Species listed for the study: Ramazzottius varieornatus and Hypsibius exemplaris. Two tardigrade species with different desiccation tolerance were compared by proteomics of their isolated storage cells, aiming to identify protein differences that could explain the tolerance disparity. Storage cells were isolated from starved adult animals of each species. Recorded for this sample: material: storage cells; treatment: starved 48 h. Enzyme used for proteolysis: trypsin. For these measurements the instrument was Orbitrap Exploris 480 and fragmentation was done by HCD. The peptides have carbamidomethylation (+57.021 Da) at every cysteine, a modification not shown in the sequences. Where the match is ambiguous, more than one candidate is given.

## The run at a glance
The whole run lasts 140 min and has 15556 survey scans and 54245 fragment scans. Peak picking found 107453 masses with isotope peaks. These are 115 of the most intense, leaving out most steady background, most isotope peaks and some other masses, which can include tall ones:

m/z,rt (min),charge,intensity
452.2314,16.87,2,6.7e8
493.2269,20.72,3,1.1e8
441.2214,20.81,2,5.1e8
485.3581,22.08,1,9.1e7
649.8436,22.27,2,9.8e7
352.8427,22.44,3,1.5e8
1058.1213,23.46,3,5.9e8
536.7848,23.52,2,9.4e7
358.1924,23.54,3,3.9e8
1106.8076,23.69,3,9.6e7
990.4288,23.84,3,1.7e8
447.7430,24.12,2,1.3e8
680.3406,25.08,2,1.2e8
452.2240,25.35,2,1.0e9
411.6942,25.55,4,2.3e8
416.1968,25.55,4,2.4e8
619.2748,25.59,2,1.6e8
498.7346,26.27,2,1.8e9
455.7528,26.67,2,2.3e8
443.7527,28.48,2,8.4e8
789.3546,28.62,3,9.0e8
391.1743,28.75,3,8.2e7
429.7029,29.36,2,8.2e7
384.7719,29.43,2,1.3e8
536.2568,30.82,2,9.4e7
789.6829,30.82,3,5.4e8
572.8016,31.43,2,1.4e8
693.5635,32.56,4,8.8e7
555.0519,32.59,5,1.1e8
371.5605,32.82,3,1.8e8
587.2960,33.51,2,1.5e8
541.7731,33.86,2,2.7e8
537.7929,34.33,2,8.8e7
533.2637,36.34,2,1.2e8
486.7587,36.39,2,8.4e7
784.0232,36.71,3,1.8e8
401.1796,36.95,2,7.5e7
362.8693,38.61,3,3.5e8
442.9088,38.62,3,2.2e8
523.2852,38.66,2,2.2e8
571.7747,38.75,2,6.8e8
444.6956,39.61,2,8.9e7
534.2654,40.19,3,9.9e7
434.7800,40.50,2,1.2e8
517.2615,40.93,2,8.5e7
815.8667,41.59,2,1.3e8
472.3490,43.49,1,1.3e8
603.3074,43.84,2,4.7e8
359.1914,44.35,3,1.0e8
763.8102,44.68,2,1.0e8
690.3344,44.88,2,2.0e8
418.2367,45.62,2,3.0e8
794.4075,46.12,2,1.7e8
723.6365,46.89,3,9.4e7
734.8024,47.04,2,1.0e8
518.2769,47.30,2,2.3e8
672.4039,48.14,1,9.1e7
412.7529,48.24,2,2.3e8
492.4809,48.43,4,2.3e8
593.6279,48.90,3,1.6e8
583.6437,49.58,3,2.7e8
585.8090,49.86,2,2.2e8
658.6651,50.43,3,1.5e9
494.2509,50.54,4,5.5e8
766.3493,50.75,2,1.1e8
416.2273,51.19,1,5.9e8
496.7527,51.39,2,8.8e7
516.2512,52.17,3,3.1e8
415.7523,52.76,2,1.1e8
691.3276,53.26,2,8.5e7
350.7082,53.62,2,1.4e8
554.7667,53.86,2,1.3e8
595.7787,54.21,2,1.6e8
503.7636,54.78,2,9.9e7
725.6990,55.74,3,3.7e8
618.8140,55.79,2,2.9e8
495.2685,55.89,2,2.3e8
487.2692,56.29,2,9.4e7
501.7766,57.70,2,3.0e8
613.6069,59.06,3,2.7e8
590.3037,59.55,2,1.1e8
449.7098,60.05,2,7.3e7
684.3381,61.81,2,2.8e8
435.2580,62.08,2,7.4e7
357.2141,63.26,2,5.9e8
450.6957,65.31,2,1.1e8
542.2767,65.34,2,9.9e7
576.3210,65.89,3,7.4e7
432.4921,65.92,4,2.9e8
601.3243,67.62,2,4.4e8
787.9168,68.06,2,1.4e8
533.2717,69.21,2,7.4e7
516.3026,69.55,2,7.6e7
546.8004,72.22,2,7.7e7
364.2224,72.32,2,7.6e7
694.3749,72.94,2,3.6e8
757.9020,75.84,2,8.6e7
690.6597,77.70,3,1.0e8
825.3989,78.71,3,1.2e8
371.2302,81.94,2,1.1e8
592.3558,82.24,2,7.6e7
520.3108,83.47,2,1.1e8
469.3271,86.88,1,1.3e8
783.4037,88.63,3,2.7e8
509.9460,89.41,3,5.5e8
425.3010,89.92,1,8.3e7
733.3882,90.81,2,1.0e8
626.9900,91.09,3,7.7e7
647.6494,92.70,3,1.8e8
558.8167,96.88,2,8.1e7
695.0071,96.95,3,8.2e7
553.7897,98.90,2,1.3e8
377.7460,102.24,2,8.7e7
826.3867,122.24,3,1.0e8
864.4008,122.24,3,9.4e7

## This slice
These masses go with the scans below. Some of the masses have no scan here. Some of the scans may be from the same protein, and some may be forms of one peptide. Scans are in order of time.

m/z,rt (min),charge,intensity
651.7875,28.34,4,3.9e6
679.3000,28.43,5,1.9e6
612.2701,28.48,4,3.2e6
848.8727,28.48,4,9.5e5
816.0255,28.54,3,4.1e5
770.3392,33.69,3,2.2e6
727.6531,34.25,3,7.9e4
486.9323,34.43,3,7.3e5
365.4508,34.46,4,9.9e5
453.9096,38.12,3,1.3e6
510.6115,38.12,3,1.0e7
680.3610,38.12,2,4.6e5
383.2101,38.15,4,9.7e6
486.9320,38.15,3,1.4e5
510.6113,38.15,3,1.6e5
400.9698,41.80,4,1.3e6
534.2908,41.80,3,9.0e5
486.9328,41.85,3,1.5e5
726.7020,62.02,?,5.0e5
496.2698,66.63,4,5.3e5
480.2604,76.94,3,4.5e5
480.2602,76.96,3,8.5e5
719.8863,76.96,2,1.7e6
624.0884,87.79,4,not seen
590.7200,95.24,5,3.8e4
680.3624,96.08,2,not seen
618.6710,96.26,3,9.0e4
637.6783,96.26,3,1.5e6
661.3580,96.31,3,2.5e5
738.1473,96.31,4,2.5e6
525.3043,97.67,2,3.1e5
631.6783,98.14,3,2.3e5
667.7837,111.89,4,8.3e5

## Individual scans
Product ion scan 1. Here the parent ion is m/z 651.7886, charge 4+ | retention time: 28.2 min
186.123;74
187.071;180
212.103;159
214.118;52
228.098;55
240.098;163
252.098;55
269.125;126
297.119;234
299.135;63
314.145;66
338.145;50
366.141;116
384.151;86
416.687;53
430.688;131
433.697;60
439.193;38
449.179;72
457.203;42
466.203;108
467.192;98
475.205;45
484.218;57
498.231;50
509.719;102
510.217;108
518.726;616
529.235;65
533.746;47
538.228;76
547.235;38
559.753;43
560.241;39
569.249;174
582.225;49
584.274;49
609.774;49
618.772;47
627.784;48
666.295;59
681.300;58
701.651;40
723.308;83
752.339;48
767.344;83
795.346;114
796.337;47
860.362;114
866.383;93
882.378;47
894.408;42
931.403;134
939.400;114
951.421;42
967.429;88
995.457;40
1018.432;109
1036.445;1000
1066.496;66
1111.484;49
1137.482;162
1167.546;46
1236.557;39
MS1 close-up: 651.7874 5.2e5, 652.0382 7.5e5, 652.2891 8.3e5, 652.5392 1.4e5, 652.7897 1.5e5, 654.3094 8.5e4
Fragment annotation: y3 = 314.145 | y5 = 529.235 | y6 = 666.295 | y7 = 767.344 | y8 = 882.378 | y9 = 939.400 | y10 = 1036.445 | y10^2 = 518.726 | y11 = 1137.482 | y11^2 = 569.249 | y12 = 1236.557 | b2 = 187.071 | y10-H2O = 1018.432 | y10-H2O^2 = 509.719 | y10-NH3^2 = 510.217 | y11-H2O^2 = 560.241 | y12-H2O^2 = 609.774 | b3-H2O = 240.098 | b4-H2O = 297.119 | b5-H2O = 384.151 | int(NV-CO) = 186.123 | int(NV) = 214.118
Sequences that fit:
* EGAGSTAGTDHGNVNVTPGDTHSQHAS | probable

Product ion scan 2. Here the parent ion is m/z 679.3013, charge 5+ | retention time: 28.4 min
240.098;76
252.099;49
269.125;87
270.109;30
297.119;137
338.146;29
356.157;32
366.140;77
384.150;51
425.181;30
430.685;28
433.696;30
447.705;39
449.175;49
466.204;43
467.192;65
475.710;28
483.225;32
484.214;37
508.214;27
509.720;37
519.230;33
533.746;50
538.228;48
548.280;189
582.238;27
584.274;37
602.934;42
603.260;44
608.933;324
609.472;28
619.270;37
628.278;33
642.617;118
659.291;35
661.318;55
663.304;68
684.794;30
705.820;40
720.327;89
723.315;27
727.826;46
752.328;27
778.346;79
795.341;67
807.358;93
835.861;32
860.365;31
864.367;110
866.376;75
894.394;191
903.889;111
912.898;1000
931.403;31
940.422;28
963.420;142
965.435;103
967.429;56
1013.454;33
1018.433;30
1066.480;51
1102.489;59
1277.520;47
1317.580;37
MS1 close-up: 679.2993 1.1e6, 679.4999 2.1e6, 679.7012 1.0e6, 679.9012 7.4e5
Compared with scan 1, this peptide measures about 788.34 Da heavier. Shifted by that mass, divided by the ion's charge: scan 1's y3 to 1102.489 (y12 here), y5 to 1317.580 (y14 here), y10^2 to 912.898 (y19^2 here), y11^2 to 963.420 (y20^2 here).
Fragment annotation: y6 = 548.280 | y7 = 663.304 | y8 = 720.327 | y9 = 807.358 | y10 = 894.394 | y10^2 = 447.705 | y11 = 965.435 | y11^2 = 483.225 | y12 = 1102.489 | y14 = 1317.580 | y14^2 = 659.291 | y15^2 = 727.826 | y16^2 = 778.346 | y16^3 = 519.230 | y17^2 = 835.861 | y18^2 = 864.367 | y19^2 = 912.898 | y19^3 = 608.933 | y20^2 = 963.420 | y20^3 = 642.617 | y29^3 = 940.422 | b15^2 = 684.794 | y19-H2O^2 = 903.889 | b3-H2O = 240.098 | b4-H2O = 297.119 | b5-H2O = 384.150 | int(PGD) = 270.109 | int(PGDTH) = 508.214
Sequences that fit:
* EGAGSTAGTDHGNVNVTPGDTHSQHASSGN(+0.98)GSSAAR | probable

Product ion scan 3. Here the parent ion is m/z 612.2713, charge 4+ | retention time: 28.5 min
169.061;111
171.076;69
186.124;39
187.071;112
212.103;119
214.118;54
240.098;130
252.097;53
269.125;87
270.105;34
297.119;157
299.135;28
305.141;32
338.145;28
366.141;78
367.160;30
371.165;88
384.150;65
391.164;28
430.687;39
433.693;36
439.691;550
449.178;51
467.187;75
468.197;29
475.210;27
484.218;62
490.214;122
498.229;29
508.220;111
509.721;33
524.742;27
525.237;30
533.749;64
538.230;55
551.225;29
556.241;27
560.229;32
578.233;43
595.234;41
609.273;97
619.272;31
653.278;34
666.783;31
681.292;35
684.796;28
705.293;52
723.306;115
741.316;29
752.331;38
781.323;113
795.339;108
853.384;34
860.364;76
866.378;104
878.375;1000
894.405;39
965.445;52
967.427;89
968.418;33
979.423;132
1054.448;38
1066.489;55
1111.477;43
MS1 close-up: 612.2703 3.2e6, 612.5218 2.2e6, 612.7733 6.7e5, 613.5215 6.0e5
Compared with scan 1, the neutral mass is about 158.07 Da lighter. Shared peaks include scan 1's b2. Shifted by that mass: that scan's y5 to 371.165 (y3 here), y6 to 508.220 (y4 here), y7 to 609.273 (y5 here), y9 to 781.323 (y7 here), y10 to 878.375 (y8 here).
Fragment annotation: y3 = 371.165 | y4 = 508.220 | y5 = 609.273 | y5^2 = 305.141 | y7 = 781.323 | y7^2 = 391.164 | y8 = 878.375 | y8^2 = 439.691 | y9 = 979.423 | y9^2 = 490.214 | b2 = 187.071 | b13^2 = 578.233 | b15^2 = 684.796 | y8-H2O = 860.364 | y8-H2O^2 = 430.687 | b2-H2O = 169.061 | b3-H2O = 240.098 | b4-H2O = 297.119 | b5-H2O = 384.150 | b7-H2O = 556.241 | b19-NH3^2 = 853.384 | int(NV-CO) = 186.124 | int(NV) = 214.118
Sequences that fit:
* EGAGSTAGTDHGNVNVTPGDTHSQH | probable

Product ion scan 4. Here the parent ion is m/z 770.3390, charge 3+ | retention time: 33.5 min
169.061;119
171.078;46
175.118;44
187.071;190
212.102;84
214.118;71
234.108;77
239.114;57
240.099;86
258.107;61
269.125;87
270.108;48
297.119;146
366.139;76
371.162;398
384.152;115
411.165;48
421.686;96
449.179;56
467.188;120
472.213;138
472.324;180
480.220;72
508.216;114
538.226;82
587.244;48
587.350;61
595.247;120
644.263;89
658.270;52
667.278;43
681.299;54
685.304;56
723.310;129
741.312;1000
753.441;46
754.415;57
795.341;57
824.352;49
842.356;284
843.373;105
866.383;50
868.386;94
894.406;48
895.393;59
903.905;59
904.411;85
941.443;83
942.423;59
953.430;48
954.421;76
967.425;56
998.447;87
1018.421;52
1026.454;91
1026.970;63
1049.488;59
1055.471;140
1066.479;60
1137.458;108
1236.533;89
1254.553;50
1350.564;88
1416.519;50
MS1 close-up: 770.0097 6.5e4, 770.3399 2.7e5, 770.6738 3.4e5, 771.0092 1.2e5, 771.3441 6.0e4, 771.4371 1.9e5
Against scan 3, this peptide measures about 137.06 Da lighter. Recurring here: scan 3's b2. Moved by the same mass: scan 3's y3 to 234.108 (y2 here), y4 to 371.162 (y3 here), y5 to 472.213 (y4 here), y7 to 644.263 (y6 here), y8 to 741.312 (y7 here).
Fragment annotation: y2 = 234.108 | y3 = 371.162 | y4 = 472.213 | y5 = 587.244 | y6 = 644.263 | y7 = 741.312 | y8 = 842.356 | y8^2 = 421.686 | y9 = 941.443 | y10 = 1055.471 | y17^2 = 868.386 | y18^2 = 903.905 | y19^2 = 954.421 | y21^2 = 1026.454 | b2 = 187.071 | b3 = 258.107 | b14 = 1254.553 | y7-H2O = 723.310 | y8-H2O = 824.352 | y18-NH3^2 = 895.393 | b2-H2O = 169.061 | b3-H2O = 240.099 | b4-H2O = 297.119 | b5-H2O = 384.152 | b13-H2O = 1137.458 | b14-H2O = 1236.533 | b15-H2O = 1350.564 | int(NV) = 214.118 | int(TH) = 239.114 | int(PGD) = 270.108 | int(GTDH) = 411.165 | int(PGDTH) = 508.216 | int(PGDTHS) = 595.247 | y18^2 iso1 = 904.411
Sequences that fit:
* EGAGSTAGTDHGNVNVTPGDTHSQ | secure

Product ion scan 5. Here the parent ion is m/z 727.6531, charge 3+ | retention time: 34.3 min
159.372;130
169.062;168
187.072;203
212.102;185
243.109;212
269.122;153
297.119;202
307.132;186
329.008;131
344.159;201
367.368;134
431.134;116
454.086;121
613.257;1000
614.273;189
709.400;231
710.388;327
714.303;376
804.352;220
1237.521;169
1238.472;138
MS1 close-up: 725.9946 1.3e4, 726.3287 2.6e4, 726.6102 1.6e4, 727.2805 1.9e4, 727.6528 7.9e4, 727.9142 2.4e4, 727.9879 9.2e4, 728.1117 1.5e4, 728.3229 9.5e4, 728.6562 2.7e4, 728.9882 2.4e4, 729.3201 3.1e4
Against scan 4, this peptide measures about 128.06 Da lighter. The peaks in common include that scan's b2. Shifted by that mass, divided by the ion's charge: scan 4's y3 to 243.109 (y2 here), y4 to 344.159 (y3 here), y7 to 613.257 (y6 here), y8 to 714.303 (y7 here), y17^2 to 804.352 (y16^2 here).
Fragment annotation: y2 = 243.109 | y3 = 344.159 | y6 = 613.257 | y6^2 = 307.132 | y7 = 714.303 | y16^2 = 804.352 | b2 = 187.072 | b2-H2O = 169.062 | b4-H2O = 297.119 | b14-NH3 = 1237.521
Sequences that fit:
* EGAGSTAGTDHGNVNVTPGDTHS | probable

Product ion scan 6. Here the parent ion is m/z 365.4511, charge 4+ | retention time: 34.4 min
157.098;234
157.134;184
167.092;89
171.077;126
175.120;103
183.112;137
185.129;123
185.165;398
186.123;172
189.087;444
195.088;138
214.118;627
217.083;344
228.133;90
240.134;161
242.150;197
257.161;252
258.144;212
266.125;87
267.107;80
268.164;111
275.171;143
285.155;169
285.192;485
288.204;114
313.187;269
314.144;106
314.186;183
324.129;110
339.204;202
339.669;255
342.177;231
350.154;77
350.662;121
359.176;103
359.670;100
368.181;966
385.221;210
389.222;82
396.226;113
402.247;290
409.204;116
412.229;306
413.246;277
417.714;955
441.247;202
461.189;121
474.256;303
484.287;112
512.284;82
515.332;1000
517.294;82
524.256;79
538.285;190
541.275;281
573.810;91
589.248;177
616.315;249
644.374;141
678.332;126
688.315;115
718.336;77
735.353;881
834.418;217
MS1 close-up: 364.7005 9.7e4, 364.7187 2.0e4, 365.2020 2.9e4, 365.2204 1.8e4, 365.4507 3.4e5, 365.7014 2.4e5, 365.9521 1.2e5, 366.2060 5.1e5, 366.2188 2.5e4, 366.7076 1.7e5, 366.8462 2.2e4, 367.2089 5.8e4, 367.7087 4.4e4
Fragment annotation: y2 = 275.171 | y3 = 412.229 | y4 = 541.275 | y5 = 678.332 | y5^2 = 339.669 | y6 = 735.353 | y6^2 = 368.181 | y7 = 834.418 | y7^2 = 417.714 | y8^2 = 474.256 | y10^2 = 538.285 | y11^2 = 573.810 | b2 = 157.098 | b3 = 214.118 | b4 = 313.187 | b6 = 441.247 | b7 = 512.284 | y2-H2O = 257.161 | y2-NH3 = 258.144 | y6-NH3 = 718.336 | y6-H2O^2 = 359.176 | y6-NH3^2 = 359.670 | y7-NH3^2 = 409.204 | a3 = 186.123 | a4 = 285.192 | a7 = 484.287 | int(AL-CO) = 157.134 | int(GH-CO) = 167.092 | int(AL) = 185.129 | int(GH) = 195.088 | int(GVA) = 228.133 | int(GAL) = 242.150 | int(HQ) = 266.125 | int(HE) = 267.107 | int(GGVA) = 285.155 | int(GHE) = 324.129 | int(GHEH) = 461.189
Sequences that fit:
* VGGVAGALVGHEHQK | secure

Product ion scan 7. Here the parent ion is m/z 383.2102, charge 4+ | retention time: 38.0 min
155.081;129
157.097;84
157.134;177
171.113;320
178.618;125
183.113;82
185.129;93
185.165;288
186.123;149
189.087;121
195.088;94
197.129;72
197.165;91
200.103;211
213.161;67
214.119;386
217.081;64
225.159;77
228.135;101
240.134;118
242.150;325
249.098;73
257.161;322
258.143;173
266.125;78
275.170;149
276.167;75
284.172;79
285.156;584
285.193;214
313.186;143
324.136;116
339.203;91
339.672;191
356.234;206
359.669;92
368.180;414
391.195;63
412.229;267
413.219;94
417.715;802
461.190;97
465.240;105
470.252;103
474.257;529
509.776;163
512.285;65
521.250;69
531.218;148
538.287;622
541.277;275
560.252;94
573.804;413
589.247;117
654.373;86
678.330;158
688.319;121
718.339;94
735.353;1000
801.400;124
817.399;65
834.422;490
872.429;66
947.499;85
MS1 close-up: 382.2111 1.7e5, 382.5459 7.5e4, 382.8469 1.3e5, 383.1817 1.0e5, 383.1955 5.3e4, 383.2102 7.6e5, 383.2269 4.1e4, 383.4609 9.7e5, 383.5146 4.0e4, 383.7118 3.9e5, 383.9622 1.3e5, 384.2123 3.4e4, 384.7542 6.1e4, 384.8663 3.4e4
Relative to scan 6, this peptide measures about 71.04 Da heavier. Shared peaks include scan 6's y5^2, y6, y6^2, y7, y7^2, y8^2, y10^2 and y11^2. Shifted by that mass: scan 6's b2 to 228.135 (b3 here), b3 to 285.156 (b4 here), b6 to 512.285 (b7 here).
Fragment annotation: y2 = 275.170 | y3 = 412.229 | y4 = 541.277 | y5 = 678.330 | y5^2 = 339.672 | y6 = 735.353 | y6^2 = 368.180 | y7 = 834.422 | y7^2 = 417.715 | y8 = 947.499 | y8^2 = 474.257 | y9^2 = 509.776 | y10^2 = 538.287 | y11^2 = 573.804 | b2 = 171.113 | b3 = 228.135 | b4 = 285.156 | b7 = 512.285 | y2-H2O = 257.161 | y2-NH3 = 258.143 | y6-NH3^2 = 359.669 | y7-NH3 = 817.399 | int(VG) = 157.097 | int(AL-CO) = 157.134 | int(AL) = 185.129 | int(LV-CO) = 185.165 | int(GH) = 195.088 | int(AGA) = 200.103 | int(LV) = 213.161 | int(VGG) = 214.119 | int(GAL) = 242.150 | int(HQ) = 266.125 | int(VGGV) = 313.186 | int(GHEH) = 461.190
Sequences that fit:
* AVGGVAGALVGHEHQK | secure

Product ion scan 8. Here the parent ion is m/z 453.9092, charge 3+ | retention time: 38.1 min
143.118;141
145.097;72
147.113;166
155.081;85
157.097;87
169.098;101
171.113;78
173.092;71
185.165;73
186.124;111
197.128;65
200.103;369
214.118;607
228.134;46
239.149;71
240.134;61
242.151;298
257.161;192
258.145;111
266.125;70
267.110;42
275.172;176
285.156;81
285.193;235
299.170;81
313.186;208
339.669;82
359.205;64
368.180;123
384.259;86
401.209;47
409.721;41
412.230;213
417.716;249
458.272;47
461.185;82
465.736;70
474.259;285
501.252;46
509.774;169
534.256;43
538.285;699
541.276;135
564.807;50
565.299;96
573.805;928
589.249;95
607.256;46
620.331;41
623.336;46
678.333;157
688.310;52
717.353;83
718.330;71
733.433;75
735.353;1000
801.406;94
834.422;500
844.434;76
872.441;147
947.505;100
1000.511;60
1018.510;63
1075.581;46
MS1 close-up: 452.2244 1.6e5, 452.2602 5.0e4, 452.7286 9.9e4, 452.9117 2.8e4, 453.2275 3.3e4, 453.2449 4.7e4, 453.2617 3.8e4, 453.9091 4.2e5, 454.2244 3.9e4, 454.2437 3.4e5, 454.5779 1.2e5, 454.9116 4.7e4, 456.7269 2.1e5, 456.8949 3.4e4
Compared with scan 6, this peptide measures about 99.07 Da lighter. Shared peaks include that scan's y5^2, y6, y6^2, y7, y7^2, y8^2, y10^2 and y11^2. Moved by the same mass: that scan's b4 to 214.118 (b3 here).
Fragment annotation: y1 = 147.113 | y2 = 275.172 | y3 = 412.230 | y4 = 541.276 | y5 = 678.333 | y5^2 = 339.669 | y6 = 735.353 | y6^2 = 368.180 | y7 = 834.422 | y7^2 = 417.716 | y8 = 947.505 | y8^2 = 474.259 | y9^2 = 509.774 | y10^2 = 538.285 | y11^2 = 573.805 | y12^2 = 623.336 | b3 = 214.118 | b4 = 285.156 | y2-H2O = 257.161 | y2-NH3 = 258.145 | y6-NH3 = 718.330 | a3 = 186.124 | int(VA-CO) = 143.118 | int(GV) = 157.097 | int(VA) = 171.113 | int(AGA) = 200.103 | int(GVA) = 228.134 | int(GAL) = 242.151 | int(HQ) = 266.125 | int(HE) = 267.110 | int(VAGA) = 299.170 | int(AGAL) = 313.186
Sequences that fit:
* GGVAGALVGHEHQK | secure

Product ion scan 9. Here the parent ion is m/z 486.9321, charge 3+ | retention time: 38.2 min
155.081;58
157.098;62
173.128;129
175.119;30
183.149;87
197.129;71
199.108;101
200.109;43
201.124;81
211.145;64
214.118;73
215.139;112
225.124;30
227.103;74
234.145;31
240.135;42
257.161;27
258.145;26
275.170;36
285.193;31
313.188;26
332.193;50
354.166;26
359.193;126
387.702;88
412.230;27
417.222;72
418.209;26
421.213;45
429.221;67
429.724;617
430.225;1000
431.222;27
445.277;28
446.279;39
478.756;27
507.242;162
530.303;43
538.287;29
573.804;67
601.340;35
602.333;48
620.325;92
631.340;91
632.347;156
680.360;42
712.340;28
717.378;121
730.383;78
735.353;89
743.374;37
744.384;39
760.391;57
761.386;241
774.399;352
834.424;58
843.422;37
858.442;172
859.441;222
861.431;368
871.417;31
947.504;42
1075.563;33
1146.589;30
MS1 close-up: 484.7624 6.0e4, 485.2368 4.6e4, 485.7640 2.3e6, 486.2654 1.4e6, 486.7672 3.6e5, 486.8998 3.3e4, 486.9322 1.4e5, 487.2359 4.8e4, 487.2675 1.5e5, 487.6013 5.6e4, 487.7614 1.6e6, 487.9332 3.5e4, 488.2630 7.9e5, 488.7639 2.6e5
The same neutral mass as scan 6, at another charge, but 4 min later. Recurring here: scan 6's b3, b4, y2, y3, y6, y7, y10^2 and y11^2.
Fragment annotation: y2 = 275.170 | y3 = 412.230 | y6 = 735.353 | y7 = 834.424 | y8 = 947.504 | y10 = 1075.563 | y10^2 = 538.287 | y11^2 = 573.804 | y14^2 = 680.360 | b2 = 157.098 | b3 = 214.118 | b4 = 313.188 | y2-H2O = 257.161 | y2-NH3 = 258.145 | a4 = 285.193
Sequences that fit:
* VGGVAGALVGHEHQK | probable

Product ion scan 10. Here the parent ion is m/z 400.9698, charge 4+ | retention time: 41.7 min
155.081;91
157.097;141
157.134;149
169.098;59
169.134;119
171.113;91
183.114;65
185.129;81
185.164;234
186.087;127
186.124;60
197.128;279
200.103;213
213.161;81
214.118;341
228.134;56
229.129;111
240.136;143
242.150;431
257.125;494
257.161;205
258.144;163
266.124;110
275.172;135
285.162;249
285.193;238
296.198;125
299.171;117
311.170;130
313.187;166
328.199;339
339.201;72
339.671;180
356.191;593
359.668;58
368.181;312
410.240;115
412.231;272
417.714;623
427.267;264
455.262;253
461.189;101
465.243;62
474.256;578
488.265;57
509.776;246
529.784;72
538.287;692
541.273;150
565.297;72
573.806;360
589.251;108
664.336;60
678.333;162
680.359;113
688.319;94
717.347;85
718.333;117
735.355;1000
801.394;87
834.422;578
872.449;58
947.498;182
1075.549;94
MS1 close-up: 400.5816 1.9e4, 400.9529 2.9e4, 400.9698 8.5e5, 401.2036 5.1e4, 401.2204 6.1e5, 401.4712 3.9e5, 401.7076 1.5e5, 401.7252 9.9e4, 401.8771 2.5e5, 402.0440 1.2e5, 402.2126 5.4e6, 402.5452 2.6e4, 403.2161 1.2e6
Compared with scan 7, the neutral mass is about 71.04 Da heavier. Shared peaks include scan 7's y6, y6^2, y7, y7^2, y8^2, y9^2, y10^2 and y11^2. Moved by the same mass: that scan's b2 to 242.150 (b3 here), b3 to 299.171 (b4 here), b4 to 356.191 (b5 here).
Fragment annotation: y2 = 275.172 | y3 = 412.231 | y4 = 541.273 | y5 = 678.333 | y5^2 = 339.671 | y6 = 735.355 | y6^2 = 368.181 | y7 = 834.422 | y7^2 = 417.714 | y8^2 = 474.256 | y9^2 = 509.776 | y10^2 = 538.287 | y11^2 = 573.806 | y14^2 = 680.359 | b3 = 242.150 | b4 = 299.171 | b5 = 356.191 | b6 = 455.262 | y2-H2O = 257.161 | y2-NH3 = 258.144 | y6-H2O = 717.347 | y6-NH3 = 718.333 | y6-NH3^2 = 359.668 | y11-NH3^2 = 565.297 | a5 = 328.199 | a6 = 427.267 | int(VG) = 157.097 | int(AL-CO) = 157.134 | int(AV) = 171.113 | int(AL) = 185.129 | int(LV-CO) = 185.164 | int(AGA) = 200.103 | int(LV) = 213.161 | int(VGG) = 214.118 | int(AVG) = 228.134 | int(HQ) = 266.124 | int(VGGV) = 313.187 | int(GHEH) = 461.189
Sequences that fit:
* AAVGGVAGALVGHEHQK | secure

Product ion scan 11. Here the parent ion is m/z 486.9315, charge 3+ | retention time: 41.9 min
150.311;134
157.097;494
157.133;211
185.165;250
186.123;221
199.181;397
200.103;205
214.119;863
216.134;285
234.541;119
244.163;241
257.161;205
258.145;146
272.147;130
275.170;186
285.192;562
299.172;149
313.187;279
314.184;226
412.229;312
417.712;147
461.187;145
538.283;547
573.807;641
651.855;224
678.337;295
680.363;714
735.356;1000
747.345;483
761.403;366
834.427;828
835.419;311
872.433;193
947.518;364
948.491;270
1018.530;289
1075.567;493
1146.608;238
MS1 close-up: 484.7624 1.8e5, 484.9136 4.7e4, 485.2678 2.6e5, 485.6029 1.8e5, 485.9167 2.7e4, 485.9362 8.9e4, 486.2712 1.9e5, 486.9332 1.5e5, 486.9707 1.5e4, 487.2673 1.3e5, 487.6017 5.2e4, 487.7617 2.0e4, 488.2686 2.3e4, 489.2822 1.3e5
Same precursor as scan 9, but 4 min later. Shared peaks include scan 9's y3, y6, y7, y8, y10, y10^2, y11^2 and y14^2.
Fragment annotation: y2 = 275.170 | y3 = 412.229 | y5 = 678.337 | y6 = 735.356 | y7 = 834.427 | y7^2 = 417.712 | y8 = 947.518 | y9 = 1018.530 | y10 = 1075.567 | y10^2 = 538.283 | y11 = 1146.608 | y11^2 = 573.807 | y13^2 = 651.855 | y14^2 = 680.363 | b2 = 157.097 | b3 = 214.119 | b4 = 313.187 | y2-H2O = 257.161 | y2-NH3 = 258.145 | a3 = 186.123 | a4 = 285.192 | int(AGA) = 200.103 | int(VAGA) = 299.172 | int(GHEH) = 461.187
Sequences that fit:
* VGGVAGALVGHEHQK | secure

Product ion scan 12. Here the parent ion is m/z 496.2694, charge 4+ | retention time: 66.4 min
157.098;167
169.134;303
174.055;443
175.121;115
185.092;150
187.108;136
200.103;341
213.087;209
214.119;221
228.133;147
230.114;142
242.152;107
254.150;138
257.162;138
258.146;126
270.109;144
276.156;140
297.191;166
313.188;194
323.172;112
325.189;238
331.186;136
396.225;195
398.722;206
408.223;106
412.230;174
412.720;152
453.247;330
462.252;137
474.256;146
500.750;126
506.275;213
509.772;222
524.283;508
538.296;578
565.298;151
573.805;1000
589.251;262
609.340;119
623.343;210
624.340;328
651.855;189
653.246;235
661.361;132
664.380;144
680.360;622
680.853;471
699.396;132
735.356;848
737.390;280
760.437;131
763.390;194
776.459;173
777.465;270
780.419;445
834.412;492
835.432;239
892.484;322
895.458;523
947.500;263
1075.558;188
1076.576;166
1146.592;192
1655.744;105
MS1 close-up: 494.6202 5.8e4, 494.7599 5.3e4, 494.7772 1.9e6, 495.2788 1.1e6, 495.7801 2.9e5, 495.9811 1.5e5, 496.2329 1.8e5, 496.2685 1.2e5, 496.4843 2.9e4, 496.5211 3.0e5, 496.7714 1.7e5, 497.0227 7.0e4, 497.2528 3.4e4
Relative to scan 10, the neutral mass is about 381.20 Da heavier. Recurring here: that scan's y3, y6, y7, y8^2, y9^2, y10^2 and y11^2. Moved by the same mass: scan 10's b3 to 623.343 (b8 here), b4 to 680.360 (b9 here), b5 to 737.390 (b10 here).
Fragment annotation: y3 = 412.230 | y6 = 735.356 | y7 = 834.412 | y8 = 947.500 | y8^2 = 474.256 | y9^2 = 509.772 | y10 = 1075.558 | y10^2 = 538.296 | y11 = 1146.592 | y11^2 = 573.805 | y13^2 = 651.855 | b4 = 325.189 | b6 = 453.247 | b7 = 524.283 | b8 = 623.343 | b9 = 680.360 | b10 = 737.390 | y2-H2O = 257.162 | y2-NH3 = 258.146 | y11-NH3^2 = 565.298 | b7-H2O = 506.275 | a4 = 297.191 | prec^3 = 661.361 | int(VG) = 157.098 | int(GAA) = 200.103 | int(VGG) = 214.119 | int(VGA) = 228.133 | int(AAV) = 242.152 | int(GPV) = 254.150 | int(VGGV) = 313.188 | int(PVGAA) = 396.225
Sequences that fit:
* AGPVGAAVGGVAGALVGHEHQK | secure

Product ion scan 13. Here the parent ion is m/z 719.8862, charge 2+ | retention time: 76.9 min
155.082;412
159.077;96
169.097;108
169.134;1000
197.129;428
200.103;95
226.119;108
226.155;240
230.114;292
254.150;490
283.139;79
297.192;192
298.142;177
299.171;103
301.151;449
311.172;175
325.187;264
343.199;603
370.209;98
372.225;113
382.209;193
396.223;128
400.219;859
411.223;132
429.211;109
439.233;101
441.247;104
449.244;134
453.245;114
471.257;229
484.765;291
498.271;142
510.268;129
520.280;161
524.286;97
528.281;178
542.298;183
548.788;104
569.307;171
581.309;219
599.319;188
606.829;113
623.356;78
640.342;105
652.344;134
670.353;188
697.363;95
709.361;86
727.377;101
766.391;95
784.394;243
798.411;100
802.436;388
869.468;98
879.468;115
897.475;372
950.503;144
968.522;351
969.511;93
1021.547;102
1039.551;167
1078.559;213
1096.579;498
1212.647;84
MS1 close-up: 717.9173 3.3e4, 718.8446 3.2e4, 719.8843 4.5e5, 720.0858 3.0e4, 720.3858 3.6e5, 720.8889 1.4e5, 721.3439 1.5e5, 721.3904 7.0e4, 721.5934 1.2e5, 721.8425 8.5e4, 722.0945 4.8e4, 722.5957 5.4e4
Fragment annotation: y4 = 343.199 | y6 = 471.257 | y7 = 542.298 | b2 = 159.077 | b3 = 230.114 | b4 = 301.151 | b5 = 400.219 | b7 = 528.281 | b8 = 599.319 | b9 = 670.353 | b10 = 727.377 | b11 = 784.394 | b12 = 897.475 | b13 = 968.522 | b14 = 1039.551 | b15 = 1096.579 | y4-H2O = 325.187 | b4-H2O = 283.139 | b5-H2O = 382.209 | b6-H2O = 439.233 | b7-H2O = 510.268 | b8-H2O = 581.309 | b9-H2O = 652.344 | b10-H2O = 709.361 | b11-H2O = 766.391 | b12-H2O = 879.468 | b13-H2O = 950.503 | b14-H2O = 1021.547 | b15-H2O = 1078.559 | a5 = 372.225 | int(GP) = 155.082 | int(PV-CO) = 169.134 | int(PV) = 197.129 | int(GAA) = 200.103 | int(AGP) = 226.119 | int(GPV) = 254.150 | int(GAAV) = 299.171 | int(GPVG) = 311.172
Sequences that fit:
* TGAAVGAAAGGLAAGPVGA | secure

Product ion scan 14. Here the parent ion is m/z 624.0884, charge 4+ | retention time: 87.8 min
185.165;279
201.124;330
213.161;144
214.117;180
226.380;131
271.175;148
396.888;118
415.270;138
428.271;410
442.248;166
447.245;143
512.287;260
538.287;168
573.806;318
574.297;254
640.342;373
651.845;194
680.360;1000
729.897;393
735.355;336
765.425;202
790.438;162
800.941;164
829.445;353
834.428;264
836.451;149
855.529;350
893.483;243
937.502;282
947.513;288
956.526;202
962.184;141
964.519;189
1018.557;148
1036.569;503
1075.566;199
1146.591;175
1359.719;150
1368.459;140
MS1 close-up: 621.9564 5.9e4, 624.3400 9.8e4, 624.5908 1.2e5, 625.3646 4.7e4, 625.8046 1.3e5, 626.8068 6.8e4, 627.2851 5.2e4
Against scan 12, this peptide measures about 511.28 Da heavier. Recurring here: scan 12's y6, y7, y8, y10, y10^2, y11, y11^2 and y13^2. Moved by the same mass, divided by the ion's charge: scan 12's b4 to 836.451 (b11 here), b6 to 964.519 (b13 here), y8^2 to 729.897 (y15^2 here), y9^2 to 765.425 (y16^2 here).
Fragment annotation: y6 = 735.355 | y7 = 834.428 | y8 = 947.513 | y9 = 1018.557 | y10 = 1075.566 | y10^2 = 538.287 | y11 = 1146.591 | y11^2 = 573.806 | y13^2 = 651.845 | y14 = 1359.719 | y14^2 = 680.360 | y15^2 = 729.897 | y16^2 = 765.425 | y17^2 = 800.941 | y18^2 = 829.445 | b3 = 214.117 | b7 = 512.287 | b9 = 640.342 | b11 = 836.451 | b12 = 893.483 | b13 = 964.519 | int(LV-CO) = 185.165 | int(LV) = 213.161
Sequences that fit:
* AAAGGLAAGPVGAAVGGVAGALVGHEHQK | secure

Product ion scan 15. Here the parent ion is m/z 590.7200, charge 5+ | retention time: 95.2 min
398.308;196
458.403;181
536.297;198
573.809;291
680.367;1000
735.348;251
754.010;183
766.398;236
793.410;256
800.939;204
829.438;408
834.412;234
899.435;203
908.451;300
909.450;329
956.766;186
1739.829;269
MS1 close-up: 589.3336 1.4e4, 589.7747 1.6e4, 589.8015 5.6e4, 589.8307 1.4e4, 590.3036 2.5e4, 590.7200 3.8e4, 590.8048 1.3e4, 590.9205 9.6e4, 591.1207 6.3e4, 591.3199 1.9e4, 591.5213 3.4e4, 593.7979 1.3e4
Relative to scan 14, the neutral mass is about 456.24 Da heavier. The peaks in common include that scan's y6, y7, y11^2, y14^2, y17^2 and y18^2.
Fragment annotation: y6 = 735.348 | y7 = 834.412 | y11^2 = 573.809 | y14^2 = 680.367 | y17^2 = 800.939 | y18^2 = 829.438 | b11-H2O = 766.398
Sequences that fit:
* TGAAVGAAAGGLAAGPVGAAVGGVAGALVGHEHQK | uncertain

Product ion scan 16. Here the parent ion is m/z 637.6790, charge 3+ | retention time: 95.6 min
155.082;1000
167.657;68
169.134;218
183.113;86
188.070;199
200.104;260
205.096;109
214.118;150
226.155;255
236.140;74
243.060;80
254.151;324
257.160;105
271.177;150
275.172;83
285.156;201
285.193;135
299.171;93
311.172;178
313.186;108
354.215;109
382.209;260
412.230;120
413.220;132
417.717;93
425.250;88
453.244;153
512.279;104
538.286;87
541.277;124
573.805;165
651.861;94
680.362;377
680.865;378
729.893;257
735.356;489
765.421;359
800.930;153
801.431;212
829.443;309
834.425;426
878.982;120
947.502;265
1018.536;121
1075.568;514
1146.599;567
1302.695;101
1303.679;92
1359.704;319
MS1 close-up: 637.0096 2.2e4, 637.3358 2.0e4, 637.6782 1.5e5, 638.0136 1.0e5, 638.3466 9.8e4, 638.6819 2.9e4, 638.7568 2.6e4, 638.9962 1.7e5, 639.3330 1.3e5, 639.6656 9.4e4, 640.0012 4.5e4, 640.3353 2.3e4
Relative to scan 12, the neutral mass is about 71.03 Da lighter. The peaks in common include scan 12's y6, y7, y8, y10, y10^2, y11, y11^2 and y13^2. Moved by the same mass: that scan's b4 to 254.151 (b3 here), b6 to 382.209 (b5 here), b7 to 453.244 (b6 here).
Fragment annotation: y2 = 275.172 | y3 = 412.230 | y4 = 541.277 | y6 = 735.356 | y7 = 834.425 | y7^2 = 417.717 | y8 = 947.502 | y9 = 1018.536 | y10 = 1075.568 | y10^2 = 538.286 | y11 = 1146.599 | y11^2 = 573.805 | y13 = 1302.695 | y13^2 = 651.861 | y14 = 1359.704 | y14^2 = 680.362 | y15^2 = 729.893 | y17^2 = 800.930 | y18^2 = 829.443 | y19^2 = 878.982 | b2 = 155.082 | b3 = 254.151 | b4 = 311.172 | b5 = 382.209 | b6 = 453.244 | b10 = 765.421 | y2-H2O = 257.160 | b3-H2O = 236.140 | a3 = 226.155 | a5 = 354.215 | a6 = 425.250 | int(GAA) = 200.104 | int(VGG) = 214.118 | int(AVGG) = 285.156 | int(VGAA) = 299.171 | int(VGGV) = 313.186 | y14^2 iso1 = 680.865 | y17^2 iso1 = 801.431
Sequences that fit:
* GPVGAAVGGVAGALVGHEHQK | secure

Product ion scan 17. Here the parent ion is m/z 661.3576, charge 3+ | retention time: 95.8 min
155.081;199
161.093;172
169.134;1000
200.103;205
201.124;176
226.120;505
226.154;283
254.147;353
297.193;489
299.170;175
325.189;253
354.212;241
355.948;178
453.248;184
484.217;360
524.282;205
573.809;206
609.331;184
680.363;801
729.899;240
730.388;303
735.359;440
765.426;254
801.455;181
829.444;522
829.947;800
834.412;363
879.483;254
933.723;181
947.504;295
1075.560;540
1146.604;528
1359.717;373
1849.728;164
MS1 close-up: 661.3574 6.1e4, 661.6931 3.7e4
The same neutral mass as scan 12, in a different charge state, but 29 min later. Shared peaks include scan 12's b7, b9, y6, y7, y8, y10, y11 and y11^2.
Fragment annotation: y6 = 735.359 | y7 = 834.412 | y8 = 947.504 | y10 = 1075.560 | y11 = 1146.604 | y11^2 = 573.809 | y14 = 1359.717 | y15^2 = 729.899 | y16^2 = 765.426 | y18^2 = 829.444 | b3 = 226.120 | b4 = 325.189 | b6 = 453.248 | b7 = 524.282 | b9 = 680.363 | a4 = 297.193 | int(GP) = 155.081 | int(GAA) = 200.103 | int(VGAA) = 299.170 | y18^2 iso1 = 829.947
Sequences that fit:
* AGPVGAAVGGVAGALVGHEHQK | secure

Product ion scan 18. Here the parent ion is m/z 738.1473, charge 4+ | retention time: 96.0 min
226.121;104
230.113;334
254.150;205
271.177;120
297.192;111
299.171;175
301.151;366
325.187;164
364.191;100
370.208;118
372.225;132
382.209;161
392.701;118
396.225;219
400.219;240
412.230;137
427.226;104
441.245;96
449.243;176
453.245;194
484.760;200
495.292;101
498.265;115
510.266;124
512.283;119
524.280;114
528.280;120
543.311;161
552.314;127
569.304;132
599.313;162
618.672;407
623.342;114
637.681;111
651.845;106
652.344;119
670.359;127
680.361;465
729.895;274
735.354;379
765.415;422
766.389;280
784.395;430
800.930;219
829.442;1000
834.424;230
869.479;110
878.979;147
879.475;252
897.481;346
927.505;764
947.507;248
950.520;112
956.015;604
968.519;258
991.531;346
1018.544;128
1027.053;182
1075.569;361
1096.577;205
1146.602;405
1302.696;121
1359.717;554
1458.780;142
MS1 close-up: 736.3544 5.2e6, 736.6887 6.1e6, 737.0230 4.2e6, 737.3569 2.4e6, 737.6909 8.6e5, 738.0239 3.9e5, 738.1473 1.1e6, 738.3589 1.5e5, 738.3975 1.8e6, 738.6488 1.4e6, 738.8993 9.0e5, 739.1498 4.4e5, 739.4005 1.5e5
Against scan 14, this peptide measures about 456.24 Da heavier. The peaks in common include that scan's y11, y13^2, y14, y14^2, y15^2, y16^2, y17^2 and y18^2. Shifted by that mass: that scan's b3 to 670.359 (b9 here), b7 to 968.519 (b13 here), b9 to 1096.577 (b15 here).
Fragment annotation: y3 = 412.230 | y6 = 735.354 | y7 = 834.424 | y8 = 947.507 | y9 = 1018.544 | y10 = 1075.569 | y11 = 1146.602 | y12^2 = 623.342 | y13 = 1302.696 | y13^2 = 651.845 | y14 = 1359.717 | y14^2 = 680.361 | y15 = 1458.780 | y15^2 = 729.895 | y16^2 = 765.415 | y17^2 = 800.930 | y18^2 = 829.442 | y19^2 = 878.979 | y20^2 = 927.505 | y20^3 = 618.672 | y21^2 = 956.015 | y21^3 = 637.681 | y22^2 = 991.531 | y23^2 = 1027.053 | b3 = 230.113 | b4 = 301.151 | b5 = 400.219 | b7 = 528.280 | b8 = 599.313 | b9 = 670.359 | b11 = 784.395 | b12 = 897.481 | b13 = 968.519 | b15 = 1096.577 | b5-H2O = 382.209 | b7-H2O = 510.266 | b9-H2O = 652.344 | b11-H2O = 766.389 | b12-H2O = 879.475 | a5 = 372.225 | int(AGP) = 226.121 | int(GPV) = 254.150 | int(GAAV) = 299.171 | int(AGPV) = 325.187 | int(PVGAA) = 396.225 | int(PVGAAV) = 495.292
Sequences that fit:
* TGAAVGAAAGGLAAGPVGAAVGGVAGALVGHEHQK | secure

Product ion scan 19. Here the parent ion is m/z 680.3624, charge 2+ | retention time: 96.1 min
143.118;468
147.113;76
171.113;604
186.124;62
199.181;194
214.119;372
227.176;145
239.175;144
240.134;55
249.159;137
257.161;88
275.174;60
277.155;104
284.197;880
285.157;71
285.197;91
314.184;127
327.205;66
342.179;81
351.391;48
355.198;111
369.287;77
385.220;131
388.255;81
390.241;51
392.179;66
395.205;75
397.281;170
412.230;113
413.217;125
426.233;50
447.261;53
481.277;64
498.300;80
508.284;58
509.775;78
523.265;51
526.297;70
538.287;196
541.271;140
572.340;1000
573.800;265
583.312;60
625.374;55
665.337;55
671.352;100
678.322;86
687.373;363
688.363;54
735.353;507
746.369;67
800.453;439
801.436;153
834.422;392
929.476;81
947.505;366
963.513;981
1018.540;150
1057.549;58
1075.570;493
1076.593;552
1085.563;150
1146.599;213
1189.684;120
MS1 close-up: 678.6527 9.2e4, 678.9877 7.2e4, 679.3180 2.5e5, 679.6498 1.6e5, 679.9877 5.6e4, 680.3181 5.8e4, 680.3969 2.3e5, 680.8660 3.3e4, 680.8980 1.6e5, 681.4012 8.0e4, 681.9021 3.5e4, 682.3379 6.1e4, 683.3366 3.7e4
The same neutral mass as scan 8, at another charge, but 58 min later. The peaks in common include that scan's y4, y5, y6, y7, y8, y9^2, y10^2 and y11^2.
Fragment annotation: y1 = 147.113 | y2 = 275.174 | y3 = 412.230 | y4 = 541.271 | y5 = 678.322 | y6 = 735.353 | y7 = 834.422 | y8 = 947.505 | y9 = 1018.540 | y9^2 = 509.775 | y10 = 1075.570 | y10^2 = 538.287 | y11 = 1146.599 | y11^2 = 573.800 | b3 = 214.119 | b4 = 285.157 | b5 = 342.179 | b6 = 413.217 | b7 = 526.297 | b8 = 625.374 | b12 = 1085.563 | y2-H2O = 257.161 | y4-H2O = 523.265 | y10-H2O = 1057.549 | b6-H2O = 395.205 | b7-H2O = 508.284 | b10-H2O = 801.436 | a3 = 186.124 | a5 = 314.184 | a6 = 385.220 | a7 = 498.300 | prec-H2O^2 = 671.352 | int(ALV) = 284.197
Sequences that fit:
* GGVAGALVGHEHQK | secure

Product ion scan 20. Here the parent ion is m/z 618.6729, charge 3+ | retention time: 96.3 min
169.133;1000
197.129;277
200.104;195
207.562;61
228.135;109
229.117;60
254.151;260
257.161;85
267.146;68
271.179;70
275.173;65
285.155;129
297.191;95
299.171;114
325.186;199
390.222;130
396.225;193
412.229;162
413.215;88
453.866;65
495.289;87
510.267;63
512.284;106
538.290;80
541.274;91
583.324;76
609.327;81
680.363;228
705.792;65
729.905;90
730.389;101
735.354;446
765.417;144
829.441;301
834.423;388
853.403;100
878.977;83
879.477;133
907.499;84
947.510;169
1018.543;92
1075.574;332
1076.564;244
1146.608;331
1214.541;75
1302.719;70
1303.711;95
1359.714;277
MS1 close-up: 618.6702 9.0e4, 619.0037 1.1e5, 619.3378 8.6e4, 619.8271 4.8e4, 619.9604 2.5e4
Compared with scan 16, this peptide measures about 57.02 Da lighter. The two peak together, so the shorter may have broken off the longer in the ion source. Shared peaks include scan 16's y10, y10^2, y11, y14, y14^2, y15^2, y18^2 and y19^2. Shifted by that mass: that scan's b3 to 197.129 (b2 here), b4 to 254.151 (b3 here), b5 to 325.186 (b4 here), b6 to 396.225 (b5 here).
Fragment annotation: y2 = 275.173 | y3 = 412.229 | y4 = 541.274 | y6 = 735.354 | y7 = 834.423 | y8 = 947.510 | y9 = 1018.543 | y10 = 1075.574 | y10^2 = 538.290 | y11 = 1146.608 | y14 = 1359.714 | y14^2 = 680.363 | y15^2 = 729.905 | y16^2 = 765.417 | y18^2 = 829.441 | y19^2 = 878.977 | b2 = 197.129 | b3 = 254.151 | b4 = 325.186 | b5 = 396.225 | b6 = 495.289 | b8 = 609.327 | b12 = 907.499 | y2-H2O = 257.161 | a2 = 169.133 | a4 = 297.191 | int(GAA) = 200.104 | int(VGA) = 228.135 | int(AVGG) = 285.155 | int(VGAA) = 299.171 | y19^2 iso1 = 879.477
Sequences that fit:
* PVGAAVGGVAGALVGHEHQK | secure

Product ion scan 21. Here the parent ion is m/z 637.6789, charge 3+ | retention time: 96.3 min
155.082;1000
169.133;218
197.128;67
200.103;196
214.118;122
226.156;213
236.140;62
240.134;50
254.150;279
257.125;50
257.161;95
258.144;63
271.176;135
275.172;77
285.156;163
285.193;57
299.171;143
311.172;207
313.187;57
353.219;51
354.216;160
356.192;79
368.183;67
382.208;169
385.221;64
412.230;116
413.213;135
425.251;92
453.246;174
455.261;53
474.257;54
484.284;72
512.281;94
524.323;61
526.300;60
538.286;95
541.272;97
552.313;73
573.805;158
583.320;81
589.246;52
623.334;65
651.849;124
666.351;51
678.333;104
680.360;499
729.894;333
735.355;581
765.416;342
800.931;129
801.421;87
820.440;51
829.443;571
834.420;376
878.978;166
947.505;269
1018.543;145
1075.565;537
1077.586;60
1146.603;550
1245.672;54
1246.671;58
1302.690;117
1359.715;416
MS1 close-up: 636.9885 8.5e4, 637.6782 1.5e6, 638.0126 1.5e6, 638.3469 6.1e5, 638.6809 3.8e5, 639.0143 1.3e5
Same precursor as scan 16. Recurring here: that scan's y13, y13^2, y14, y14^2, y15^2, y17^2, y18^2 and y19^2.
Fragment annotation: y2 = 275.172 | y3 = 412.230 | y4 = 541.272 | y5 = 678.333 | y6 = 735.355 | y6^2 = 368.183 | y7 = 834.420 | y8 = 947.505 | y8^2 = 474.257 | y9 = 1018.543 | y10 = 1075.565 | y10^2 = 538.286 | y11 = 1146.603 | y11^2 = 573.805 | y12 = 1245.672 | y12^2 = 623.334 | y13 = 1302.690 | y13^2 = 651.849 | y14 = 1359.715 | y14^2 = 680.360 | y15^2 = 729.894 | y17^2 = 800.931 | y18^2 = 829.443 | y19^2 = 878.978 | b2 = 155.082 | b3 = 254.150 | b4 = 311.172 | b5 = 382.208 | b6 = 453.246 | b7 = 552.313 | b9 = 666.351 | y2-H2O = 257.161 | y2-NH3 = 258.144 | y18-H2O^2 = 820.440 | b3-H2O = 236.140 | a3 = 226.156 | a5 = 354.216 | a6 = 425.251 | a7 = 524.323 | int(PV-CO) = 169.133 | int(PV) = 197.128 | int(GAA) = 200.103 | int(VGG) = 214.118 | int(AVGG) = 285.156 | int(VGAA) = 299.171 | int(VGGV) = 313.187 | y12 iso1 = 1246.671
Sequences that fit:
* GPVGAAVGGVAGALVGHEHQK | secure

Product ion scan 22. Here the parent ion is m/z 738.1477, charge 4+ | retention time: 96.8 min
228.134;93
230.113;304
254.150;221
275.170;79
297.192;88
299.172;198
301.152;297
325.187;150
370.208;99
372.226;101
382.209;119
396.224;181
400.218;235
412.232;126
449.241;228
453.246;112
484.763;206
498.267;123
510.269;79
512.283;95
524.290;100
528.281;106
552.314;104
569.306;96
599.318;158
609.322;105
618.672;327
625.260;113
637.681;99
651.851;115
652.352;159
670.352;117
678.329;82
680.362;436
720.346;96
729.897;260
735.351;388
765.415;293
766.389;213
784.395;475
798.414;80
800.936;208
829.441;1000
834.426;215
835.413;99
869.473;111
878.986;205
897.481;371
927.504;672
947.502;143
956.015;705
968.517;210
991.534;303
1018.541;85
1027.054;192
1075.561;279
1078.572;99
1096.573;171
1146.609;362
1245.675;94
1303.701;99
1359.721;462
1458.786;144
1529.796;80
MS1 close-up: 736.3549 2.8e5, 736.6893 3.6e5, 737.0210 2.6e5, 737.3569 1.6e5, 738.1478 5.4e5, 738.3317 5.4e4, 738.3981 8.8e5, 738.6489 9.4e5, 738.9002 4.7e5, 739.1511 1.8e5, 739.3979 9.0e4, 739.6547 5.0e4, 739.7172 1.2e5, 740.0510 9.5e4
Same precursor as scan 18. The peaks in common include scan 18's y18^2, y19^2, y20^2, y20^3, y21^2, y21^3, y22^2 and y23^2.
Fragment annotation: y2 = 275.170 | y3 = 412.232 | y5 = 678.329 | y6 = 735.351 | y7 = 834.426 | y8 = 947.502 | y9 = 1018.541 | y10 = 1075.561 | y11 = 1146.609 | y12 = 1245.675 | y13^2 = 651.851 | y14 = 1359.721 | y14^2 = 680.362 | y15 = 1458.786 | y15^2 = 729.897 | y16^2 = 765.415 | y17^2 = 800.936 | y18^2 = 829.441 | y19^2 = 878.986 | y20^2 = 927.504 | y20^3 = 618.672 | y21^2 = 956.015 | y21^3 = 637.681 | y22^2 = 991.534 | y23^2 = 1027.054 | b3 = 230.113 | b4 = 301.152 | b5 = 400.218 | b7 = 528.281 | b8 = 599.318 | b9 = 670.352 | b11 = 784.395 | b12 = 897.481 | b13 = 968.517 | b15 = 1096.573 | b5-H2O = 382.209 | b7-H2O = 510.269 | b9-H2O = 652.352 | b11-H2O = 766.389 | b15-H2O = 1078.572 | a5 = 372.226 | int(AVG) = 228.134 | int(GPV) = 254.150 | int(GAAV) = 299.172 | int(AGPV) = 325.187 | int(PVGAA) = 396.224
Sequences that fit:
* TGAAVGAAAGGLAAGPVGAAVGGVAGALVGHEHQK | secure

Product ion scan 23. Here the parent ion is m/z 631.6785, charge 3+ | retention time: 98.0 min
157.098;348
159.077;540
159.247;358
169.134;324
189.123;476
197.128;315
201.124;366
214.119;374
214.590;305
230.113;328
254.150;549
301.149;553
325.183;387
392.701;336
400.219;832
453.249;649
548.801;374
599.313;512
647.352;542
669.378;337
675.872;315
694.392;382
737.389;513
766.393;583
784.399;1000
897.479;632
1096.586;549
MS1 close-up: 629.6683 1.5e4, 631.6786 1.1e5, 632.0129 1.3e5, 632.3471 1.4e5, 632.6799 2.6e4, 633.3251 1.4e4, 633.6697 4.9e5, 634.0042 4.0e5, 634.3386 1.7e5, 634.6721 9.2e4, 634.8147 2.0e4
Relative to scan 13, this peptide measures about 454.26 Da heavier. Recurring here: scan 13's b2, b3, b4, b5, b8, b11, b12 and b15.
Fragment annotation: y2 = 189.123 | b2 = 159.077 | b3 = 230.113 | b4 = 301.149 | b5 = 400.219 | b8 = 599.313 | b11 = 784.399 | b12 = 897.479 | b15 = 1096.586 | b11-H2O = 766.393 | int(VG) = 157.098 | int(PV-CO) = 169.134 | int(PV) = 197.128 | int(AAA) = 214.119 | int(GPV) = 254.150
Sequences that fit:
* TGAAVGAAAGGLAAGPVGAAVGGVA | probable

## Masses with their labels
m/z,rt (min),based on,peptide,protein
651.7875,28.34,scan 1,EGAGSTAGTDHGNVNVTPGDTHSQHAS,Glycine zipper domain-containing protein (A0A1D1VW31)
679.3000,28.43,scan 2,EGAGSTAGTDHGNVNVTPGDTHSQHASSGN(+0.98)GSSAAR,Glycine zipper domain-containing protein (A0A1D1VW31)
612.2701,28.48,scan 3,EGAGSTAGTDHGNVNVTPGDTHSQH,Glycine zipper domain-containing protein (A0A1D1VW31)
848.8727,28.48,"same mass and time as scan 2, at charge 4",EGAGSTAGTDHGNVNVTPGDTHSQHASSGN(+0.98)GSSAAR,Glycine zipper domain-containing protein (A0A1D1VW31)
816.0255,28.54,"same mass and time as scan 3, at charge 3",EGAGSTAGTDHGNVNVTPGDTHSQH,Glycine zipper domain-containing protein (A0A1D1VW31)
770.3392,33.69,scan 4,EGAGSTAGTDHGNVNVTPGDTHSQ,Glycine zipper domain-containing protein (A0A1D1VW31)
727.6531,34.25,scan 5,EGAGSTAGTDHGNVNVTPGDTHS,Glycine zipper domain-containing protein (A0A1D1VW31)
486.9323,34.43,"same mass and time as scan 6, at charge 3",VGGVAGALVGHEHQK,Glycine zipper domain-containing protein (A0A1D1VW31)
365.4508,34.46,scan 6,VGGVAGALVGHEHQK,Glycine zipper domain-containing protein (A0A1D1VW31)
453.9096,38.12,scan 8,GGVAGALVGHEHQK,Glycine zipper domain-containing protein (A0A1D1VW31)
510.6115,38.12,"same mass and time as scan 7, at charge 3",AVGGVAGALVGHEHQK,Glycine zipper domain-containing protein (A0A1D1VW31)
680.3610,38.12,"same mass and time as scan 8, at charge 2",GGVAGALVGHEHQK,Glycine zipper domain-containing protein (A0A1D1VW31)
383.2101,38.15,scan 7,AVGGVAGALVGHEHQK,Glycine zipper domain-containing protein (A0A1D1VW31)
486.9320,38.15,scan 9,VGGVAGALVGHEHQK,Glycine zipper domain-containing protein (A0A1D1VW31)
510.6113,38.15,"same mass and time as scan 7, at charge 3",AVGGVAGALVGHEHQK,Glycine zipper domain-containing protein (A0A1D1VW31)
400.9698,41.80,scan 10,AAVGGVAGALVGHEHQK,Glycine zipper domain-containing protein (A0A1D1VW31)
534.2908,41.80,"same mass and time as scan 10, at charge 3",AAVGGVAGALVGHEHQK,Glycine zipper domain-containing protein (A0A1D1VW31)
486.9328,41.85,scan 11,VGGVAGALVGHEHQK,Glycine zipper domain-containing protein (A0A1D1VW31)
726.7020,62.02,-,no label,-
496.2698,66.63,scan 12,AGPVGAAVGGVAGALVGHEHQK,Glycine zipper domain-containing protein (A0A1D1VW31)
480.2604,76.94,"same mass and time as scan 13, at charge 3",TGAAVGAAAGGLAAGPVGA,Glycine zipper domain-containing protein (A0A1D1VW31)
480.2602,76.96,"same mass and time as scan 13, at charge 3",TGAAVGAAAGGLAAGPVGA,Glycine zipper domain-containing protein (A0A1D1VW31)
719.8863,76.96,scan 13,TGAAVGAAAGGLAAGPVGA,Glycine zipper domain-containing protein (A0A1D1VW31)
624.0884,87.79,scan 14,AAAGGLAAGPVGAAVGGVAGALVGHEHQK,Glycine zipper domain-containing protein (A0A1D1VW31)
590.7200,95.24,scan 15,TGAAVGAAAGGLAAGPVGAAVGGVAGALVGHEHQK (uncertain),"Glycine zipper domain-containing protein (A0A1D1VW31), if the peptide is right"
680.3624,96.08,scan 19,GGVAGALVGHEHQK,Glycine zipper domain-containing protein (A0A1D1VW31)
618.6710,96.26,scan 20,PVGAAVGGVAGALVGHEHQK,Glycine zipper domain-containing protein (A0A1D1VW31)
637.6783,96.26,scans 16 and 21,GPVGAAVGGVAGALVGHEHQK,Glycine zipper domain-containing protein (A0A1D1VW31)
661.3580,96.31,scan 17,AGPVGAAVGGVAGALVGHEHQK,Glycine zipper domain-containing protein (A0A1D1VW31)
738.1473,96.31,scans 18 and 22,TGAAVGAAAGGLAAGPVGAAVGGVAGALVGHEHQK,Glycine zipper domain-containing protein (A0A1D1VW31)
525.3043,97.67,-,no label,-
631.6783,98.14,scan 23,TGAAVGAAAGGLAAGPVGAAVGGVA,Glycine zipper domain-containing protein (A0A1D1VW31)
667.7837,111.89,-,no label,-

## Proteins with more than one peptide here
- Scans 1, 2, 3, 4, 5, 6, 7, 8, 9, 10, 11, 12, 13, 14, 16, 17, 18, 19, 20, 21, 22 and 23: 16 peptides of Glycine zipper domain-containing protein (RvY_13337-1, A0A1D1VW31). These scans cover residues 151-186 and 196-230 of its 314 residues. Scan 15 may belong here too.